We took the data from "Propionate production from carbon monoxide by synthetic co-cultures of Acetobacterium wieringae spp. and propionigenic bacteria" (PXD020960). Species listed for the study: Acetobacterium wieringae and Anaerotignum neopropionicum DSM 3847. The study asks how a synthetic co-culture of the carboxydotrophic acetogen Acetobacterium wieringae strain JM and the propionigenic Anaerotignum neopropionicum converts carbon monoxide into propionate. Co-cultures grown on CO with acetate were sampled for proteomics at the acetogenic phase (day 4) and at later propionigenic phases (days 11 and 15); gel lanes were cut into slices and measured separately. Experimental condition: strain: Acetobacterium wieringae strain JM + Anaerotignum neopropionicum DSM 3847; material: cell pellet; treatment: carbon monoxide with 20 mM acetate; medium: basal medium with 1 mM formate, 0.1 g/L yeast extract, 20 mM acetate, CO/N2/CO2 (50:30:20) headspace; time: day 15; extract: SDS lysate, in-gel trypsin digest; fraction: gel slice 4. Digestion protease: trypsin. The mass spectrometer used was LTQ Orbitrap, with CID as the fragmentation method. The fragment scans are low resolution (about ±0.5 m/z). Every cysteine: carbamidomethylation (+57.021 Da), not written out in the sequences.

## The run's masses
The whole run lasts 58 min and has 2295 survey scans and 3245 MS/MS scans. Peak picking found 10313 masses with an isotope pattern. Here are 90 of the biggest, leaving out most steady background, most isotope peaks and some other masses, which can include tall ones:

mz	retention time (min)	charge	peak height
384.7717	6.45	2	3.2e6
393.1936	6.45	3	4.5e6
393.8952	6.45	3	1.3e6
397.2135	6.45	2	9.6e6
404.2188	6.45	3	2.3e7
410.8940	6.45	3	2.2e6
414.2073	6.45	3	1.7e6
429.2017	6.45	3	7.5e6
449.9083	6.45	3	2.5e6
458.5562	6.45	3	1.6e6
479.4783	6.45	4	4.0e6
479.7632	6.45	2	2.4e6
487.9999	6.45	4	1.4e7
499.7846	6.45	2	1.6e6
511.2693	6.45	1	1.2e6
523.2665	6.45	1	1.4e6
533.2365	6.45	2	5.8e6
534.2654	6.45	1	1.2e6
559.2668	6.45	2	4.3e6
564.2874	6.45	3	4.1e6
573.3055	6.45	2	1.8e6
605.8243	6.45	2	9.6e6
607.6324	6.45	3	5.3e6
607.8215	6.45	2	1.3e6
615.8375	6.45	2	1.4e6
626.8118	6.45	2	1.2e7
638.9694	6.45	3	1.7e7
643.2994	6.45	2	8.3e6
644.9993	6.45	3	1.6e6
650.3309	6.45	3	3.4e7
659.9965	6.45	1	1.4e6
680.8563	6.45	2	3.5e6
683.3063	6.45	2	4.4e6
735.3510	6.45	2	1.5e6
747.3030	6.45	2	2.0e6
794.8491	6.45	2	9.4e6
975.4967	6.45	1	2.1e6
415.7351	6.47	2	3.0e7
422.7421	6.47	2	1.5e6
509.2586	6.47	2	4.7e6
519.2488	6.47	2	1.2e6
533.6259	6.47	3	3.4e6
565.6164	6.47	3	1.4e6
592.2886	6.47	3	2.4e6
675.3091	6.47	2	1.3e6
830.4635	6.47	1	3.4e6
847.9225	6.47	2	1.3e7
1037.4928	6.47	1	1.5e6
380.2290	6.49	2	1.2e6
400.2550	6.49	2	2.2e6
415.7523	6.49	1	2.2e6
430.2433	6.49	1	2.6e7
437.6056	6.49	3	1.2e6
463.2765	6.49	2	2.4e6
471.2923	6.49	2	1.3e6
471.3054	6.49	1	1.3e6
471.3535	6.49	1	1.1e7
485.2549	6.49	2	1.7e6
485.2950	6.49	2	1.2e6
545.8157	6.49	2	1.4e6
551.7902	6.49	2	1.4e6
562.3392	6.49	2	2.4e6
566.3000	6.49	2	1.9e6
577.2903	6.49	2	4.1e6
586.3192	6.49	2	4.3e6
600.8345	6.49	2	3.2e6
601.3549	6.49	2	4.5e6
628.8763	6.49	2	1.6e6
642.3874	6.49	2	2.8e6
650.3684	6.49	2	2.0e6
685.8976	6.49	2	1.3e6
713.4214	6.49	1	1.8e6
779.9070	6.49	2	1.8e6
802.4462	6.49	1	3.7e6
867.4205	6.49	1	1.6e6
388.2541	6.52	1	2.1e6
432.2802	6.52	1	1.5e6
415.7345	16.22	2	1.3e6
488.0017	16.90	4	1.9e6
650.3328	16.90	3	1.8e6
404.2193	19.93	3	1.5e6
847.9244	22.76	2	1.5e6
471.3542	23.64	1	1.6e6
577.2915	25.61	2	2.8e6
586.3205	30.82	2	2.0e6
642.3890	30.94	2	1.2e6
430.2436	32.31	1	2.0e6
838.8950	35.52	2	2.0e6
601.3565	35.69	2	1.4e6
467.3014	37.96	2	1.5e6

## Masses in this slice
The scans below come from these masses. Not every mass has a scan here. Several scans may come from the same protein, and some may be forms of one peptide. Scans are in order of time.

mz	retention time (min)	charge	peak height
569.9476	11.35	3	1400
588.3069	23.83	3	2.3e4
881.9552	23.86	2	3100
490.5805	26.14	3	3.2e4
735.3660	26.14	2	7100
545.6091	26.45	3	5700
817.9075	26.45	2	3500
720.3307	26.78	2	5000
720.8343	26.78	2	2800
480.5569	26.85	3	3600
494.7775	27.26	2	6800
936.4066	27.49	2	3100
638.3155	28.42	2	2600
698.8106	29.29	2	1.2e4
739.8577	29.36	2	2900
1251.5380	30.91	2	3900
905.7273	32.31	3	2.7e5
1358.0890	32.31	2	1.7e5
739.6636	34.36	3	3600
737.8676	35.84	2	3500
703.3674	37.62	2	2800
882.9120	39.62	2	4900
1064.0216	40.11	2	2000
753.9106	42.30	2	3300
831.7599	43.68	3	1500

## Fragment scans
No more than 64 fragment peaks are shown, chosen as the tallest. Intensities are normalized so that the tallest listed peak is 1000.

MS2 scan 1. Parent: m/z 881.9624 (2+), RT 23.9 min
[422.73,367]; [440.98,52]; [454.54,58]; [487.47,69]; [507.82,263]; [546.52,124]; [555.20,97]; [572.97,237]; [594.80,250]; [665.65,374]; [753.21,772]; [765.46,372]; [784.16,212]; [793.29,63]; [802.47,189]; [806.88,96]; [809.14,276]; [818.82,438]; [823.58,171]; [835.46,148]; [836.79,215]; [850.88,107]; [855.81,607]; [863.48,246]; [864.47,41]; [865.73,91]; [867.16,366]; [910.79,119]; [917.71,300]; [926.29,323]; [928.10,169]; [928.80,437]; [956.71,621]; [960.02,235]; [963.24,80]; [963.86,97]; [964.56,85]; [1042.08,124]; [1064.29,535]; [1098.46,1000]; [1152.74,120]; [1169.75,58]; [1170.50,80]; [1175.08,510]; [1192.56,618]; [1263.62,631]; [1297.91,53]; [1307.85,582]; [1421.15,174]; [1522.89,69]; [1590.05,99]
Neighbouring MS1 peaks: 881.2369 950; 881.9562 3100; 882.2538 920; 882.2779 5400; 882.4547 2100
Labelled peaks: y5 = 665.65; y7 +GL = 835.46; y8 +Q = 963.86; y9 +T = 1064.29; y10 +Q = 1192.56; y11 +D = 1307.85; b10 = 1098.46; b11 +A = 1169.75; b12 +Q = 1297.91; y14-H2O++ = 809.14; b11-NH3 = 1152.74
Shortlist:
1) KVDIDQTQGLAQQYR 99%
From: Thioredoxin (trxA_2, A0A1F2PIT6, Acetobacterium wieringae)

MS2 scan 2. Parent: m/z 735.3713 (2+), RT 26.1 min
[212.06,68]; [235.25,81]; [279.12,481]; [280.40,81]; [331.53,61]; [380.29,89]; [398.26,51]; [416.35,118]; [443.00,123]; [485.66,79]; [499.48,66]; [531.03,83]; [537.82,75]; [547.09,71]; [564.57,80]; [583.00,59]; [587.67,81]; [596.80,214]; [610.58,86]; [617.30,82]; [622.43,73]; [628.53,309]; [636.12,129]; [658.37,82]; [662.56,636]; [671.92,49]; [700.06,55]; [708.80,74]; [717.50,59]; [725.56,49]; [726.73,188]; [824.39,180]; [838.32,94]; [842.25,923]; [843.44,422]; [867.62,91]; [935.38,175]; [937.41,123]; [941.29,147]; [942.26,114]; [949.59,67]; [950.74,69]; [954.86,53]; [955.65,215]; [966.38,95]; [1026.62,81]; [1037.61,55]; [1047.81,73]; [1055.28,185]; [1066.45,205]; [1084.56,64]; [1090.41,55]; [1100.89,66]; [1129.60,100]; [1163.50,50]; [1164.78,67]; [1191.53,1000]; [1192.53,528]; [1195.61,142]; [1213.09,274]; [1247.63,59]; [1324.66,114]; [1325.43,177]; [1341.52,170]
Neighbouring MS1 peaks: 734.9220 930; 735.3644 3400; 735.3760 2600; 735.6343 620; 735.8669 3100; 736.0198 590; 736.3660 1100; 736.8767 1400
Labelled peaks: y2 +PY = 279.12; y3 +H = 416.35; y5 +EI = 658.37; y7 +PS = 842.25; y8 +L = 955.65; y9 +E = 1084.56; y11 +QE = 1341.52; b5 = 628.53; b6 +P = 725.56; b8 +SE = 941.29; b10 +IH = 1191.53; y7-H2O = 824.39; y8-H2O = 937.41; y9-H2O = 1066.45; b9-NH3 = 1037.61; a10 = 1163.50; y7 isotope = 843.44; b10 isotope = 1192.53
Shortlist:
1) KQEELPSEIHPY 99%
From: Twitching motility protein PilT (CLNEO_07560, A0A136WGG6, Anaerotignum neopropionicum)

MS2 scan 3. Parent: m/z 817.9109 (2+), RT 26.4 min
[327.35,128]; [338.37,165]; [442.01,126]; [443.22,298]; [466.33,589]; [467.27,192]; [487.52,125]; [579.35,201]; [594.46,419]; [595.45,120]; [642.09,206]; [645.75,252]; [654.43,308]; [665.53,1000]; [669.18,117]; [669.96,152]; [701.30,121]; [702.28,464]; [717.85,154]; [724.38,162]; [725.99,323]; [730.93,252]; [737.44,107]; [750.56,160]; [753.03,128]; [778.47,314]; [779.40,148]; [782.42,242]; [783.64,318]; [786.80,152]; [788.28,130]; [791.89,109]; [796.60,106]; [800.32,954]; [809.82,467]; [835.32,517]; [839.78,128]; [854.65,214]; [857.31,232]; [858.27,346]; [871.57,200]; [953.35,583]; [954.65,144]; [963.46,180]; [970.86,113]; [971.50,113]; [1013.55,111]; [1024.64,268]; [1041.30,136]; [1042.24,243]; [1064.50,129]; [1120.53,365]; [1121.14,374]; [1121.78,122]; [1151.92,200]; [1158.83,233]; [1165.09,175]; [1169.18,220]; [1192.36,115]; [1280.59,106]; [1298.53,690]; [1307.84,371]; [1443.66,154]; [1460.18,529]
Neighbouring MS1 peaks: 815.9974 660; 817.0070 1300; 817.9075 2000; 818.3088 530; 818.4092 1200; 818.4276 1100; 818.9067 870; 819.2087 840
Compared with scan 1, this peptide measures about 128.10 Da lighter. Recurring here: that scan's y5, y7, y8, y9 and y11.
Labelled peaks: y2 +YR = 338.37; y3 +Q = 466.33; y4 +Q = 594.46; y5 +A = 665.53; y6 +L = 778.47; y7 +G = 835.32; y8 +Q = 963.46; y9 +T = 1064.50; y11 +DQ = 1307.84; b4 = 443.22; b7 +QTQ = 800.32; b8 +G = 857.31; b7-H2O = 782.42; b10-NH3 = 1024.64; b12-NH3 = 1280.59; b13-NH3 = 1443.66; y11++ or b6-H2O = 654.43; prec-NH3++ = 809.82; y3 isotope = 467.27; y4 isotope = 595.45; y6 isotope = 779.40
Shortlist:
1) VDIDQTQGLAQQYR 99%
From: Thioredoxin (trxA_2, A0A1F2PIT6, Acetobacterium wieringae)

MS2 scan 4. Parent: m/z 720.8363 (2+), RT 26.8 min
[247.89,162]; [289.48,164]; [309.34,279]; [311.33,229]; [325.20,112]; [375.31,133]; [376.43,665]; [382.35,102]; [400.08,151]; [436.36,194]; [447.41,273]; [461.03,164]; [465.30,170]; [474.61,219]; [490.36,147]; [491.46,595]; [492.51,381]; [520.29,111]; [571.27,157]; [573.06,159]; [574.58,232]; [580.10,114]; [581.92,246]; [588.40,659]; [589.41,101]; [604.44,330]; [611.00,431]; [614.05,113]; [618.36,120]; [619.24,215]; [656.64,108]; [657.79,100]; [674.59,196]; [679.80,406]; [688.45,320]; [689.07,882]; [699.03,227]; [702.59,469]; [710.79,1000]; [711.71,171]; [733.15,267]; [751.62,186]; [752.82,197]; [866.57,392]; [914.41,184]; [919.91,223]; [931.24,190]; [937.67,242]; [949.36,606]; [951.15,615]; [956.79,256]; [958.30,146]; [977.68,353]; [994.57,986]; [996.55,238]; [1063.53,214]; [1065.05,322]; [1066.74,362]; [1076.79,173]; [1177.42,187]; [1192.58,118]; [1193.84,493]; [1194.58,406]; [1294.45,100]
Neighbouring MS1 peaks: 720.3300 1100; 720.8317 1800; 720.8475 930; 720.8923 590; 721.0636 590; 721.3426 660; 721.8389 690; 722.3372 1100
Labelled peaks: y2 +NR = 289.48; y4 +DS = 491.46; y5 +I = 604.44; y6 +F = 751.62; y7 +D = 866.57; y8 +Q = 994.57; y10 +QA = 1193.84; b3 +M[+15.9949]VQ = 375.31; b5 +AQ = 574.58; b8 +DFI = 949.36; y3 or y6++ = 376.43
Shortlist:
1) M[+15.9949]VQAQDFIDSNR selected as M+1 99%
From: Uncharacterized protein (CLNEO_25370, A0A136WBX8, Anaerotignum neopropionicum)

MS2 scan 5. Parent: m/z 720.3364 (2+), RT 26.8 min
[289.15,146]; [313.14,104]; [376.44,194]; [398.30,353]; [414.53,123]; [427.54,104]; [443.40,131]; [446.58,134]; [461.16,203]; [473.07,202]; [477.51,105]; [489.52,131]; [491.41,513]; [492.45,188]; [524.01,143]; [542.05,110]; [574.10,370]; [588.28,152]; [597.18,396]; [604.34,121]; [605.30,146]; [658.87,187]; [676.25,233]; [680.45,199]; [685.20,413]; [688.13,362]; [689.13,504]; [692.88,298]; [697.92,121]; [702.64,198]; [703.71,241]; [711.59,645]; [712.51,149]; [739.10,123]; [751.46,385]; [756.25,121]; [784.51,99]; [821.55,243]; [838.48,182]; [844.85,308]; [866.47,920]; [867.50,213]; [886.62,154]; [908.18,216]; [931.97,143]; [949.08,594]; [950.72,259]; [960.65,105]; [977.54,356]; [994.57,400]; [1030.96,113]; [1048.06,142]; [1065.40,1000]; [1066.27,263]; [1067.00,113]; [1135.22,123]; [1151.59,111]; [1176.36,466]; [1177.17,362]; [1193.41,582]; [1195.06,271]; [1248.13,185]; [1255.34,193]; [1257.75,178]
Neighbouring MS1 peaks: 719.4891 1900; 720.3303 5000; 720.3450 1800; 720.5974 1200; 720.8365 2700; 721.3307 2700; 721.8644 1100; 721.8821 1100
Labelled peaks: y2 +NR = 289.15; y4 +DS = 491.41; y5 +I = 604.34; y6 +F = 751.46; y7 +D = 866.47; y8 +Q = 994.57; y9 +A = 1065.40; y10 +Q = 1193.41; y10++ = 597.18; b5 = 574.10; b6 +D = 689.13; b10 = 1151.59; y4-H2O = 473.07; prec-H2O++ = 711.59; y4 isotope = 492.45; y7 isotope = 867.50; y9 isotope = 1066.27
Shortlist:
1) M[+15.9949]VQAQDFIDSNR 99%
From: Uncharacterized protein (CLNEO_25370, A0A136WBX8, Anaerotignum neopropionicum)

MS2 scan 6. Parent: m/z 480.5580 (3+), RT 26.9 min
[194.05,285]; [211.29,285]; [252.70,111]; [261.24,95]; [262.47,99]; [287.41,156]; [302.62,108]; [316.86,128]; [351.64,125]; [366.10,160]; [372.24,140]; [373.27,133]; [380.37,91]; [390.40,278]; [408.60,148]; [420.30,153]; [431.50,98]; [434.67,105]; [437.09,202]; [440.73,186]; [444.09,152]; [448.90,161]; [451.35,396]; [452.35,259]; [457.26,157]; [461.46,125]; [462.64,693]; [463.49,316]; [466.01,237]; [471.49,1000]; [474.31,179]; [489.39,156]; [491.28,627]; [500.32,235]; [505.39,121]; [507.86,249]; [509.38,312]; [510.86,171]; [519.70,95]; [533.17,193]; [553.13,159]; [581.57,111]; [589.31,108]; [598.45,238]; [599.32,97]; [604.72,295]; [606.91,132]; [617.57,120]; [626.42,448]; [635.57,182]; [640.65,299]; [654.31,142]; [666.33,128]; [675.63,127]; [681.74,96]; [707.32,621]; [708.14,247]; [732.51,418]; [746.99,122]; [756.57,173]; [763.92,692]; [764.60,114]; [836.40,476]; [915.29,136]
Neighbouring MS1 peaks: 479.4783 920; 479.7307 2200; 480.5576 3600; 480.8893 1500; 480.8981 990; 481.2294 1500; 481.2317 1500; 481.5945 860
Labelled peaks: -
Shortlist: no peptide assigned

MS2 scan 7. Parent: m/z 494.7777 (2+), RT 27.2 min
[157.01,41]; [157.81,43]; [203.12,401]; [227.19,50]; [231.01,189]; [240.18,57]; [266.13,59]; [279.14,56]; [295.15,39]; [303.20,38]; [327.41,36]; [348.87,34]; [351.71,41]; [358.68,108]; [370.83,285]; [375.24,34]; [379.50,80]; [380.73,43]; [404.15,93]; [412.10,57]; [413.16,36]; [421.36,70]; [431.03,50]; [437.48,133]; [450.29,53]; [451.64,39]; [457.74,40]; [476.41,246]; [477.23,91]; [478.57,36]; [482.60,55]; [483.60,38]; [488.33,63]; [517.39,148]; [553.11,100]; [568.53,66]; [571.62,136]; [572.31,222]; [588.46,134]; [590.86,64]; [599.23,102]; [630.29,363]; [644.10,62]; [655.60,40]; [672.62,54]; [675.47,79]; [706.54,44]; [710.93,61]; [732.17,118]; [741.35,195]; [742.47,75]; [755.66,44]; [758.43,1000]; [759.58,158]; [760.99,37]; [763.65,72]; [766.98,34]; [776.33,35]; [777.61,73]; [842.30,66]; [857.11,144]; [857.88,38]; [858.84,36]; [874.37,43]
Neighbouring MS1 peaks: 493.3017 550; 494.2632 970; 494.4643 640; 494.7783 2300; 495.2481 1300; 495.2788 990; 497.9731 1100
Labelled peaks: y4 = 404.15; y5 +L = 517.39; y6 +I = 630.29; y7 +Q = 758.43; b2 +MV = 231.01; b8 = 842.30; y7-NH3 = 741.35; y7-H2O++ = 370.83; a2 = 203.12; y7-NH3 isotope = 742.47; y7 isotope = 759.58
Shortlist:
1) MVQILAGEK 80%
From: Twitching motility protein PilT (CLNEO_07560, A0A136WGG6, Anaerotignum neopropionicum), if the peptide is right

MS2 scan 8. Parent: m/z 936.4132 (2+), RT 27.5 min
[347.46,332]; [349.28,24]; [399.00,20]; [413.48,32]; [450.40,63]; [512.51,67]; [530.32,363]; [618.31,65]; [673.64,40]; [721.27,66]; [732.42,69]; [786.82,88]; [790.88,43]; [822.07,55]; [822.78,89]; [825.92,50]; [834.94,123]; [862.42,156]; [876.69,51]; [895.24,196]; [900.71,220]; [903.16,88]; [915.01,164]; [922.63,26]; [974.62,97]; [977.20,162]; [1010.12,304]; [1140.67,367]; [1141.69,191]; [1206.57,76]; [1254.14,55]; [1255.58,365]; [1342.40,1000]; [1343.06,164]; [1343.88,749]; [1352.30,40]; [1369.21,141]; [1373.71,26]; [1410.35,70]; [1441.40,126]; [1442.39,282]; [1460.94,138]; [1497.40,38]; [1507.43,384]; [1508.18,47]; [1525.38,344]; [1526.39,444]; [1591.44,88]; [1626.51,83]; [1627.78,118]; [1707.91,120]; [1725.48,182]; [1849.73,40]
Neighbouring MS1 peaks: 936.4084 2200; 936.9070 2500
Labelled peaks: y6 = 618.31; y8 +DE = 862.42; y9 +D = 977.20; y10 +Y = 1140.67; y11 +D = 1255.58; y12 +S = 1342.40; y13 +V = 1441.40; y13++ = 721.27; y15++ +SD = 822.78; b5 = 530.32; b8 +SDY = 895.24; b9 +D = 1010.12; b11 +DE = 1254.14; b12 +D = 1369.21; b14 +GV = 1525.38; b15 +T = 1626.51; b16 +V = 1725.48; b12-NH3 = 1352.30; b14-H2O = 1507.43; a14 = 1497.40; y10 isotope = 1141.69
Shortlist:
1) DISDVSDYDDEDGVTVK 99%
From: Copper amine oxidase-like N-terminal domain-containing protein (CLNEO_01590, A0A136WHZ4, Anaerotignum neopropionicum)

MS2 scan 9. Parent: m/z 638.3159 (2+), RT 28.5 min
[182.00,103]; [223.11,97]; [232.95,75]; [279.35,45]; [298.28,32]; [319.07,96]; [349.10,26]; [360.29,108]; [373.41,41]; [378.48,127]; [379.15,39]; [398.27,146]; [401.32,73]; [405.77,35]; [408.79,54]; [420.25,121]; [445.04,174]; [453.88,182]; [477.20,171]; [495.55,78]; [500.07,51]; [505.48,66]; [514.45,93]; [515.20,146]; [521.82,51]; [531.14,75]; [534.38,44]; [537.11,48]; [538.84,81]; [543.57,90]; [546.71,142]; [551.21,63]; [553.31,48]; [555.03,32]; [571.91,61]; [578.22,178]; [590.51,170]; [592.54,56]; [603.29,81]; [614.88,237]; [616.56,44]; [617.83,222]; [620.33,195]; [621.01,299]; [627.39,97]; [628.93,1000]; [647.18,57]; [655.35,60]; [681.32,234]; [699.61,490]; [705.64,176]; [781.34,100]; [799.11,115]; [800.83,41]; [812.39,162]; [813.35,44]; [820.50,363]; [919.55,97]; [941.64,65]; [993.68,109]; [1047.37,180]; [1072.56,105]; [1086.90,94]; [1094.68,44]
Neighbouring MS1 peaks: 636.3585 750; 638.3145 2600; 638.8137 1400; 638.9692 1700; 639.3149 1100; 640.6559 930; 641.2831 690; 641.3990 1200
Labelled peaks: y1 +Y = 182.00; y2 +H = 319.07; y3 +T = 420.25; y4 +G = 477.20; y5 +L = 590.51; y8 +TID = 919.55; y9 +Q = 1047.37; b10 = 1094.68; b5-H2O = 553.31; b7-H2O = 781.34; prec-H2O++ = 628.93
Shortlist:
1) VEQTIDLGTHY 99%
From: Flavin reductase (FXB42_07425, A0A5D0WNT1, Acetobacterium wieringae)

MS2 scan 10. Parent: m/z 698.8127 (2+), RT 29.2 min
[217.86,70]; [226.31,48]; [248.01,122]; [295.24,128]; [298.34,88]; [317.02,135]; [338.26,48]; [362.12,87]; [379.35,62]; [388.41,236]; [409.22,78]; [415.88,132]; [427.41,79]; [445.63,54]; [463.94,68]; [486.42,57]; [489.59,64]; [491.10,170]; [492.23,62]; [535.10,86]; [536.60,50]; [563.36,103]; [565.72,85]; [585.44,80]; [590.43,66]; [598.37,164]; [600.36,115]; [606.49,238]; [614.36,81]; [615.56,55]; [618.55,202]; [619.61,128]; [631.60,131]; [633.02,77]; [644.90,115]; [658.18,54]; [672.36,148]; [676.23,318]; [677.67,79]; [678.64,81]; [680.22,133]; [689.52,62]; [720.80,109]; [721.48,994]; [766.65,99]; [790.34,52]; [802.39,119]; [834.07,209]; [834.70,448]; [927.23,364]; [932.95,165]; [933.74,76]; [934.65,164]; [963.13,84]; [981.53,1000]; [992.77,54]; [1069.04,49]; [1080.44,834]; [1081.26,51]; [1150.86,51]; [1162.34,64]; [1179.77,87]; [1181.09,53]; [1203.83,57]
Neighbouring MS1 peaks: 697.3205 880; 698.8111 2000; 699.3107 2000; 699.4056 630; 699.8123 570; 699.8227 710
Labelled peaks: y4 = 491.10; y6 +DD = 721.48; y7 +I = 834.70; y8 +F = 981.53; y9 +V = 1080.44; y10++ +V = 590.43; b2 +GC = 217.86; b3 +V = 317.02; b4 +V = 415.88; b5 +F = 563.36; b6 +I = 676.23; y10-NH3 = 1162.34; b6-H2O = 658.18; a5 = 535.10; y4 isotope = 492.23; y9 isotope = 1081.26
Shortlist:
1) GCVVFIDDDNSR 98%
From: Twitching motility protein PilT (CLNEO_07560, A0A136WGG6, Anaerotignum neopropionicum)

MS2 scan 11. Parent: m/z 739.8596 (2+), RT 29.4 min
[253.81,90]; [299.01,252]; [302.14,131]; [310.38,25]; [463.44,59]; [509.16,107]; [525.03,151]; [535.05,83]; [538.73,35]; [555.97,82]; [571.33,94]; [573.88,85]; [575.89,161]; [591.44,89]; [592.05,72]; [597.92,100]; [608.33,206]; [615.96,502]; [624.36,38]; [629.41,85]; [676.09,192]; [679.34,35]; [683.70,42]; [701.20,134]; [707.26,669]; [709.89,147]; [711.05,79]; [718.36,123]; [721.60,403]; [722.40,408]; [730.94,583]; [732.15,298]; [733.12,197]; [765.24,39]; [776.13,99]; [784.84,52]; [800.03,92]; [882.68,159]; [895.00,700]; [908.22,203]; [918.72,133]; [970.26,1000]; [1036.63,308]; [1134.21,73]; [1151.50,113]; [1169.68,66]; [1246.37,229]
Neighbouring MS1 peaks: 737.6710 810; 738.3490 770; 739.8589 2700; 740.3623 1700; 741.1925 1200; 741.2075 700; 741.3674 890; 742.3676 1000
Against scan 3, this peptide measures about 156.10 Da lighter. Moved by the same mass: scan 3's y5 to 509.16 (y4 here), y7 to 679.34 (y6 here), y9 to 908.22 (y8 here), y11 to 1151.50 (y10 here).
Labelled peaks: y4 = 509.16; y6 +GL = 679.34; y8 +TQ = 908.22; y9 +Q = 1036.63; y10 +D = 1151.50; b5 = 571.33; b9 = 970.26; b11 +AQ = 1169.68; prec-H2O++ = 730.94
Shortlist:
1) VDIDQTQGLAQQY 98%
From: Thioredoxin (trxA_2, A0A1F2PIT6, Acetobacterium wieringae)

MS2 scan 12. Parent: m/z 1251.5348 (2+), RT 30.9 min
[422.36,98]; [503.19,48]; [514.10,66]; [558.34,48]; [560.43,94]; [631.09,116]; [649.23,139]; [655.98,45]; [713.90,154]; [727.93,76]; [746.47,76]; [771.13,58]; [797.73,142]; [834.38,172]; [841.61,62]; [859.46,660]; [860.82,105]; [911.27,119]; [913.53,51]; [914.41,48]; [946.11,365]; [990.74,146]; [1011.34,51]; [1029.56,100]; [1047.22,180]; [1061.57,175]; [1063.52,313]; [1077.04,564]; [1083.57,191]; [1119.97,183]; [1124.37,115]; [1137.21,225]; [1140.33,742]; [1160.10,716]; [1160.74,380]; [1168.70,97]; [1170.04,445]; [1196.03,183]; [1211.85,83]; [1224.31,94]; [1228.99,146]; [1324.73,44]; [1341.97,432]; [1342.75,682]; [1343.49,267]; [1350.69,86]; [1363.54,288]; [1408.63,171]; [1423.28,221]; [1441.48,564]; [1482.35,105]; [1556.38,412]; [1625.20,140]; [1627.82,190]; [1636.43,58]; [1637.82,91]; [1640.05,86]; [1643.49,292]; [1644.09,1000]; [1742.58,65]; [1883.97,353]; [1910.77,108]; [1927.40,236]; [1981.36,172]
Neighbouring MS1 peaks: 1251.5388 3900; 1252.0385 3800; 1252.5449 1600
Compared with scan 8, the neutral mass is about 630.24 Da heavier. Recurring here: that scan's y10, y12 and y13. Shifted by that mass: that scan's b5 to 1160.10 (b11 here).
Labelled peaks: y5 = 503.19; y10 = 1140.33; y12 +SD = 1342.75; y13 +V = 1441.48; y14 +D = 1556.38; y15 +S = 1643.49; y21++ = 1137.21; b6 = 631.09; b8 +DI = 859.46; b9 +S = 946.11; b10 +D = 1061.57; b11 +V = 1160.10; b7-H2O = 727.93
Shortlist:
1) LDADTDDISDVSDYDDEDGVTVK 90%
From: Copper amine oxidase-like N-terminal domain-containing protein (CLNEO_01590, A0A136WHZ4, Anaerotignum neopropionicum)

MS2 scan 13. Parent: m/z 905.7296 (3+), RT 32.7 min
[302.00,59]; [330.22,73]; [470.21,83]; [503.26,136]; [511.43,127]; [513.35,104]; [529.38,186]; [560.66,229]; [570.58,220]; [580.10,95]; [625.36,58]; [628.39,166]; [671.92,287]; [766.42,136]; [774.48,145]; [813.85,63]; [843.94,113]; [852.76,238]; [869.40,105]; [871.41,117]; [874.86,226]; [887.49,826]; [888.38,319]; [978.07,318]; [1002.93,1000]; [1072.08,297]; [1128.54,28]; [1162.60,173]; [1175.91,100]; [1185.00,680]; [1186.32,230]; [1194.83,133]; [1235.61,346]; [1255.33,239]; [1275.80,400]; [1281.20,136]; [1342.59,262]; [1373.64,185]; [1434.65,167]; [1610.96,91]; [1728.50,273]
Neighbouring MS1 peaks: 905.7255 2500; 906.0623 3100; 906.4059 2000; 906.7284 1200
Against scan 12, the neutral mass is about 213.11 Da heavier. Recurring here: that scan's y5 and y12. Shifted by that mass: scan 12's b11 to 1373.64 (b14 here).
Labelled peaks: y5 = 503.26; y11 = 1255.33; y12 +S = 1342.59; y12++ = 671.92; y22++ = 1194.83; b6 = 513.35; b14 = 1373.64; b23++ = 1185.00; b24++ +T = 1235.61; y3-NH3 = 330.22; y21-H2O++ = 1128.54; b23-H2O++ = 1175.91; b25-H2O++ = 1275.80; b7 or y11++ = 628.39
Shortlist:
1) AAALDADTDDISDVSDYDDEDGVTVK 90%
From: Copper amine oxidase-like N-terminal domain-containing protein (CLNEO_01590, A0A136WHZ4, Anaerotignum neopropionicum)

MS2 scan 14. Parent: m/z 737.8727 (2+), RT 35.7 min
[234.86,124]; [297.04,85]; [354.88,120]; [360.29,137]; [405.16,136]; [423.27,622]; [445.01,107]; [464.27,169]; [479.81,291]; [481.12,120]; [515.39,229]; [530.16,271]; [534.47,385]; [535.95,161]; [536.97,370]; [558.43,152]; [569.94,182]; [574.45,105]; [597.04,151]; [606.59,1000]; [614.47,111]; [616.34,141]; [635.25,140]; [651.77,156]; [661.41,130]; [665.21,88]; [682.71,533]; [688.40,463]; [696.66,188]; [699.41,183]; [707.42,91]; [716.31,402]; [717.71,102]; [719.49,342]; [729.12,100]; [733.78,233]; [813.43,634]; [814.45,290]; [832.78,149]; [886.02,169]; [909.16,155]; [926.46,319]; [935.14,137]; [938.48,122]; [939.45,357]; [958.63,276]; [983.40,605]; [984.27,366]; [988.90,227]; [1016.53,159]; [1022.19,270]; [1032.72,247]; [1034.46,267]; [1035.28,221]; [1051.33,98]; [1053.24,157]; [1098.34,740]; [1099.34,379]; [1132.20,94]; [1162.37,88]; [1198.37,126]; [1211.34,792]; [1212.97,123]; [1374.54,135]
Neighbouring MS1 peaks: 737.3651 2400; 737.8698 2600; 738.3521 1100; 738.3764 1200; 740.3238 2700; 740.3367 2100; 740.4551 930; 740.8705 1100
Labelled peaks: y3 +M[+15.9949]EK = 423.27; y5 +YI = 699.41; y6 +N = 813.43; y7 +L = 926.46; y8 +G = 983.40; y9 +D = 1098.34; y10 +I = 1211.34; y10++ = 606.59; y11 +Y = 1374.54; b6 = 661.41; b8 +NY = 938.48; b9 +I = 1051.33; b10 +M[+15.9949] = 1198.37; y3-H2O = 405.16; b5-H2O = 530.16; b9-NH3 = 1034.46; y6 isotope = 814.45; y8 isotope = 984.27; b9-NH3 isotope = 1035.28; y9 isotope = 1099.34
Shortlist:
1) VYIDGLNYIM[+15.9949]EK selected as M+1 99%
From: Twitching motility protein PilT (CLNEO_07560, A0A136WGG6, Anaerotignum neopropionicum)

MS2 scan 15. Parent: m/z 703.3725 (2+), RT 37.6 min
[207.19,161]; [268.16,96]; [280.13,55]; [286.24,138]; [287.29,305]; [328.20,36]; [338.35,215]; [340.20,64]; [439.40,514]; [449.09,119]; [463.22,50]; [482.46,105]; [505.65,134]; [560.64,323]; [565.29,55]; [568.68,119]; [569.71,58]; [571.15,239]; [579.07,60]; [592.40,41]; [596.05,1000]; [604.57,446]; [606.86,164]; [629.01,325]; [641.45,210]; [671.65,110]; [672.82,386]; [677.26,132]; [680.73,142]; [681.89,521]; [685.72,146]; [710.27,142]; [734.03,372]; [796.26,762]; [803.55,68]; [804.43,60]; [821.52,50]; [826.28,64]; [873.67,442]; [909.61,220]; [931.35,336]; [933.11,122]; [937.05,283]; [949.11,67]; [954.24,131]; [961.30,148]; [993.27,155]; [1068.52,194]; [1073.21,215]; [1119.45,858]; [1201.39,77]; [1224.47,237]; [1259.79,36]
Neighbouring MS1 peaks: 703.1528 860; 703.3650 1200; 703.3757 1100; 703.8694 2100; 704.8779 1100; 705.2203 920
Labelled peaks: y2 +YR = 338.35; y3 +T = 439.40; y7 = 909.61; y9++ +PL = 560.64; y10++ +A = 596.05; b3 +SQA = 287.29; b6-H2O = 592.40; b8-NH3 = 821.52
Shortlist:
1) SQAPLIDLETYR 99%
From: Propanediol dehydratase medium subunit (pduD, A0A1F2PFP7, Acetobacterium wieringae)

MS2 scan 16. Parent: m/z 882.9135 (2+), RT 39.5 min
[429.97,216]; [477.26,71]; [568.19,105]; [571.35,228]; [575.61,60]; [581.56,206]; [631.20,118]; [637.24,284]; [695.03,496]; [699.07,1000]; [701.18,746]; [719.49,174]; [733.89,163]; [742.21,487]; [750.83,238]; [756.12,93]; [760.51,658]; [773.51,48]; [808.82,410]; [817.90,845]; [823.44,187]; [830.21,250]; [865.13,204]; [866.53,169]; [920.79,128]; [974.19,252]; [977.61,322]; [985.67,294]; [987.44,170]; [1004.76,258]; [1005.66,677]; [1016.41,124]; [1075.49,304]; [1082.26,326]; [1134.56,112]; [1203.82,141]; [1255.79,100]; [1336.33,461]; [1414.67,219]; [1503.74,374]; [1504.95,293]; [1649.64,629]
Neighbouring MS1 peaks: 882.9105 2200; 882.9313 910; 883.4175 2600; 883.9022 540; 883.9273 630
Labelled peaks: y6 = 631.20; y7 +E = 760.51; y10 +TTL = 1075.49; b4 = 477.26; b9 = 1005.66; b10 +E = 1134.56; b7-H2O = 773.51; b9-H2O = 987.44
Shortlist:
1) VFDDVNTTLESDPAEL 90%
From: Copper amine oxidase-like N-terminal domain-containing protein (CLNEO_01590, A0A136WHZ4, Anaerotignum neopropionicum)

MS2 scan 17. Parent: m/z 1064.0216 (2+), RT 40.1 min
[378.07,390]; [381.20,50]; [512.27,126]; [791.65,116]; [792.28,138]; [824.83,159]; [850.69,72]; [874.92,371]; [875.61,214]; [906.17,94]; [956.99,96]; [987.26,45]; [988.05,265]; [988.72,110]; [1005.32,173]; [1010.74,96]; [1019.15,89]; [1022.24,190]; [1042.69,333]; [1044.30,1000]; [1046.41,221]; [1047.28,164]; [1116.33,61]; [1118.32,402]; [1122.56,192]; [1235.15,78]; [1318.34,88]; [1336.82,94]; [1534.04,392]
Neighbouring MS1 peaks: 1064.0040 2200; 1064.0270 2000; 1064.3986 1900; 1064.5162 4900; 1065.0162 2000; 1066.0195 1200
Labelled peaks: y3 +SFK = 381.20; y7 = 791.65; y10 +ESD = 1122.56; b8-NH3 = 875.61; b9-NH3 = 988.72; b10-H2O = 1116.33; y12 or b12 = 1336.82
Shortlist:
1) VFDDVNTTLESDPAELSFK 90%
From: Copper amine oxidase-like N-terminal domain-containing protein (CLNEO_01590, A0A136WHZ4, Anaerotignum neopropionicum)

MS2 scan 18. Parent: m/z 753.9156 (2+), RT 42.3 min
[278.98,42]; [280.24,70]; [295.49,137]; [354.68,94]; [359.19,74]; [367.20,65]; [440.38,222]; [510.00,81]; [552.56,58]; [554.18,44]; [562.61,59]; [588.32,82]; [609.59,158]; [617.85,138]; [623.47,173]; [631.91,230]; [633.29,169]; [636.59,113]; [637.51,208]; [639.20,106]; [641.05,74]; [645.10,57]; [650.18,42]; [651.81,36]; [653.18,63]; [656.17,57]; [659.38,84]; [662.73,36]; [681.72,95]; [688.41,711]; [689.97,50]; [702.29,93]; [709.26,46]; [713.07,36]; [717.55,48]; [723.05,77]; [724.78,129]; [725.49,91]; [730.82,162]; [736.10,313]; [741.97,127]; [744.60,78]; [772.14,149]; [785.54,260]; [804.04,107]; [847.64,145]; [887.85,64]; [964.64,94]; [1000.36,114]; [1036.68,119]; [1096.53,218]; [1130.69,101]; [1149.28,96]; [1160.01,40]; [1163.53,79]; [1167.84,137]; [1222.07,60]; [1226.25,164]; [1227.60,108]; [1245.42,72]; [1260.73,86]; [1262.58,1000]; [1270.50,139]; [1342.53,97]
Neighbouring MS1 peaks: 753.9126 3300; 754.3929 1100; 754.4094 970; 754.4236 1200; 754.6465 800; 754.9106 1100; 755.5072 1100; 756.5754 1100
Labelled peaks: -
Shortlist: no peptide assigned

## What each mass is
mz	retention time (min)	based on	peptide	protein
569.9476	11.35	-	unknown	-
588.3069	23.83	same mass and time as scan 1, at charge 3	KVDIDQTQGLAQQYR	Thioredoxin (A0A1F2PIT6)
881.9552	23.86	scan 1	KVDIDQTQGLAQQYR	Thioredoxin (A0A1F2PIT6)
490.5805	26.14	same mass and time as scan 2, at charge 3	KQEELPSEIHPY	Twitching motility protein PilT (A0A136WGG6)
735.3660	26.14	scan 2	KQEELPSEIHPY	Twitching motility protein PilT (A0A136WGG6)
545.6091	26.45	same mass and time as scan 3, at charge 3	VDIDQTQGLAQQYR	Thioredoxin (A0A1F2PIT6)
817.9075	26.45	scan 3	VDIDQTQGLAQQYR	Thioredoxin (A0A1F2PIT6)
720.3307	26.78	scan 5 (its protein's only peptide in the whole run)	M[+15.9949]VQAQDFIDSNR	Uncharacterized protein (A0A136WBX8) (rests on one peptide)
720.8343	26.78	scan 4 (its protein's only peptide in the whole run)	M[+15.9949]VQAQDFIDSNR selected as M+1	Uncharacterized protein (A0A136WBX8) (rests on one peptide)
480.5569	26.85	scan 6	unknown	-
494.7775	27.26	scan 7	MVQILAGEK (uncertain)	Twitching motility protein PilT (A0A136WGG6), if the peptide is right
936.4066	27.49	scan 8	DISDVSDYDDEDGVTVK	Copper amine oxidase-like N-terminal domain-containing protein (A0A136WHZ4)
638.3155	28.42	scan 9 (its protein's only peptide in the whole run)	VEQTIDLGTHY	Flavin reductase (A0A5D0WNT1) (rests on one peptide)
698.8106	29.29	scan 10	GCVVFIDDDNSR	Twitching motility protein PilT (A0A136WGG6)
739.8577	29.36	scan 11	VDIDQTQGLAQQY	Thioredoxin (A0A1F2PIT6)
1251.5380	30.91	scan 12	LDADTDDISDVSDYDDEDGVTVK	Copper amine oxidase-like N-terminal domain-containing protein (A0A136WHZ4)
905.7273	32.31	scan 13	AAALDADTDDISDVSDYDDEDGVTVK	Copper amine oxidase-like N-terminal domain-containing protein (A0A136WHZ4)
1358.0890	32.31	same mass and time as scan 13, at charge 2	AAALDADTDDISDVSDYDDEDGVTVK	Copper amine oxidase-like N-terminal domain-containing protein (A0A136WHZ4)
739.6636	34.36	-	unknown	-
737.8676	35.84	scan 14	VYIDGLNYIM[+15.9949]EK selected as M+1	Twitching motility protein PilT (A0A136WGG6)
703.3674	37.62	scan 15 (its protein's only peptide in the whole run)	SQAPLIDLETYR	pduD (rests on one peptide)
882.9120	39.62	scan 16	VFDDVNTTLESDPAEL	Copper amine oxidase-like N-terminal domain-containing protein (A0A136WHZ4)
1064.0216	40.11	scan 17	VFDDVNTTLESDPAELSFK	Copper amine oxidase-like N-terminal domain-containing protein (A0A136WHZ4)
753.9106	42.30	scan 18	unknown	-
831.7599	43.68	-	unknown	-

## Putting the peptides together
- Scans 1, 3 and 11: 3 peptides of Thioredoxin (trxA_2, A0A1F2PIT6, Acetobacterium wieringae). These scans cover residues 55-69 of its 106 residues.
- Scans 2, 10 and 14: 3 peptides of Twitching motility protein PilT (CLNEO_07560, A0A136WGG6, Anaerotignum neopropionicum). These scans cover residues 30-41, 82-93 and 124-135 of its 138 residues. Scan 7 may belong here too.
- Scans 8, 12, 13, 16 and 17: 5 peptides of Copper amine oxidase-like N-terminal domain-containing protein (CLNEO_01590, A0A136WHZ4, Anaerotignum neopropionicum). These scans cover residues 452-470 and 633-658 of its 802 residues.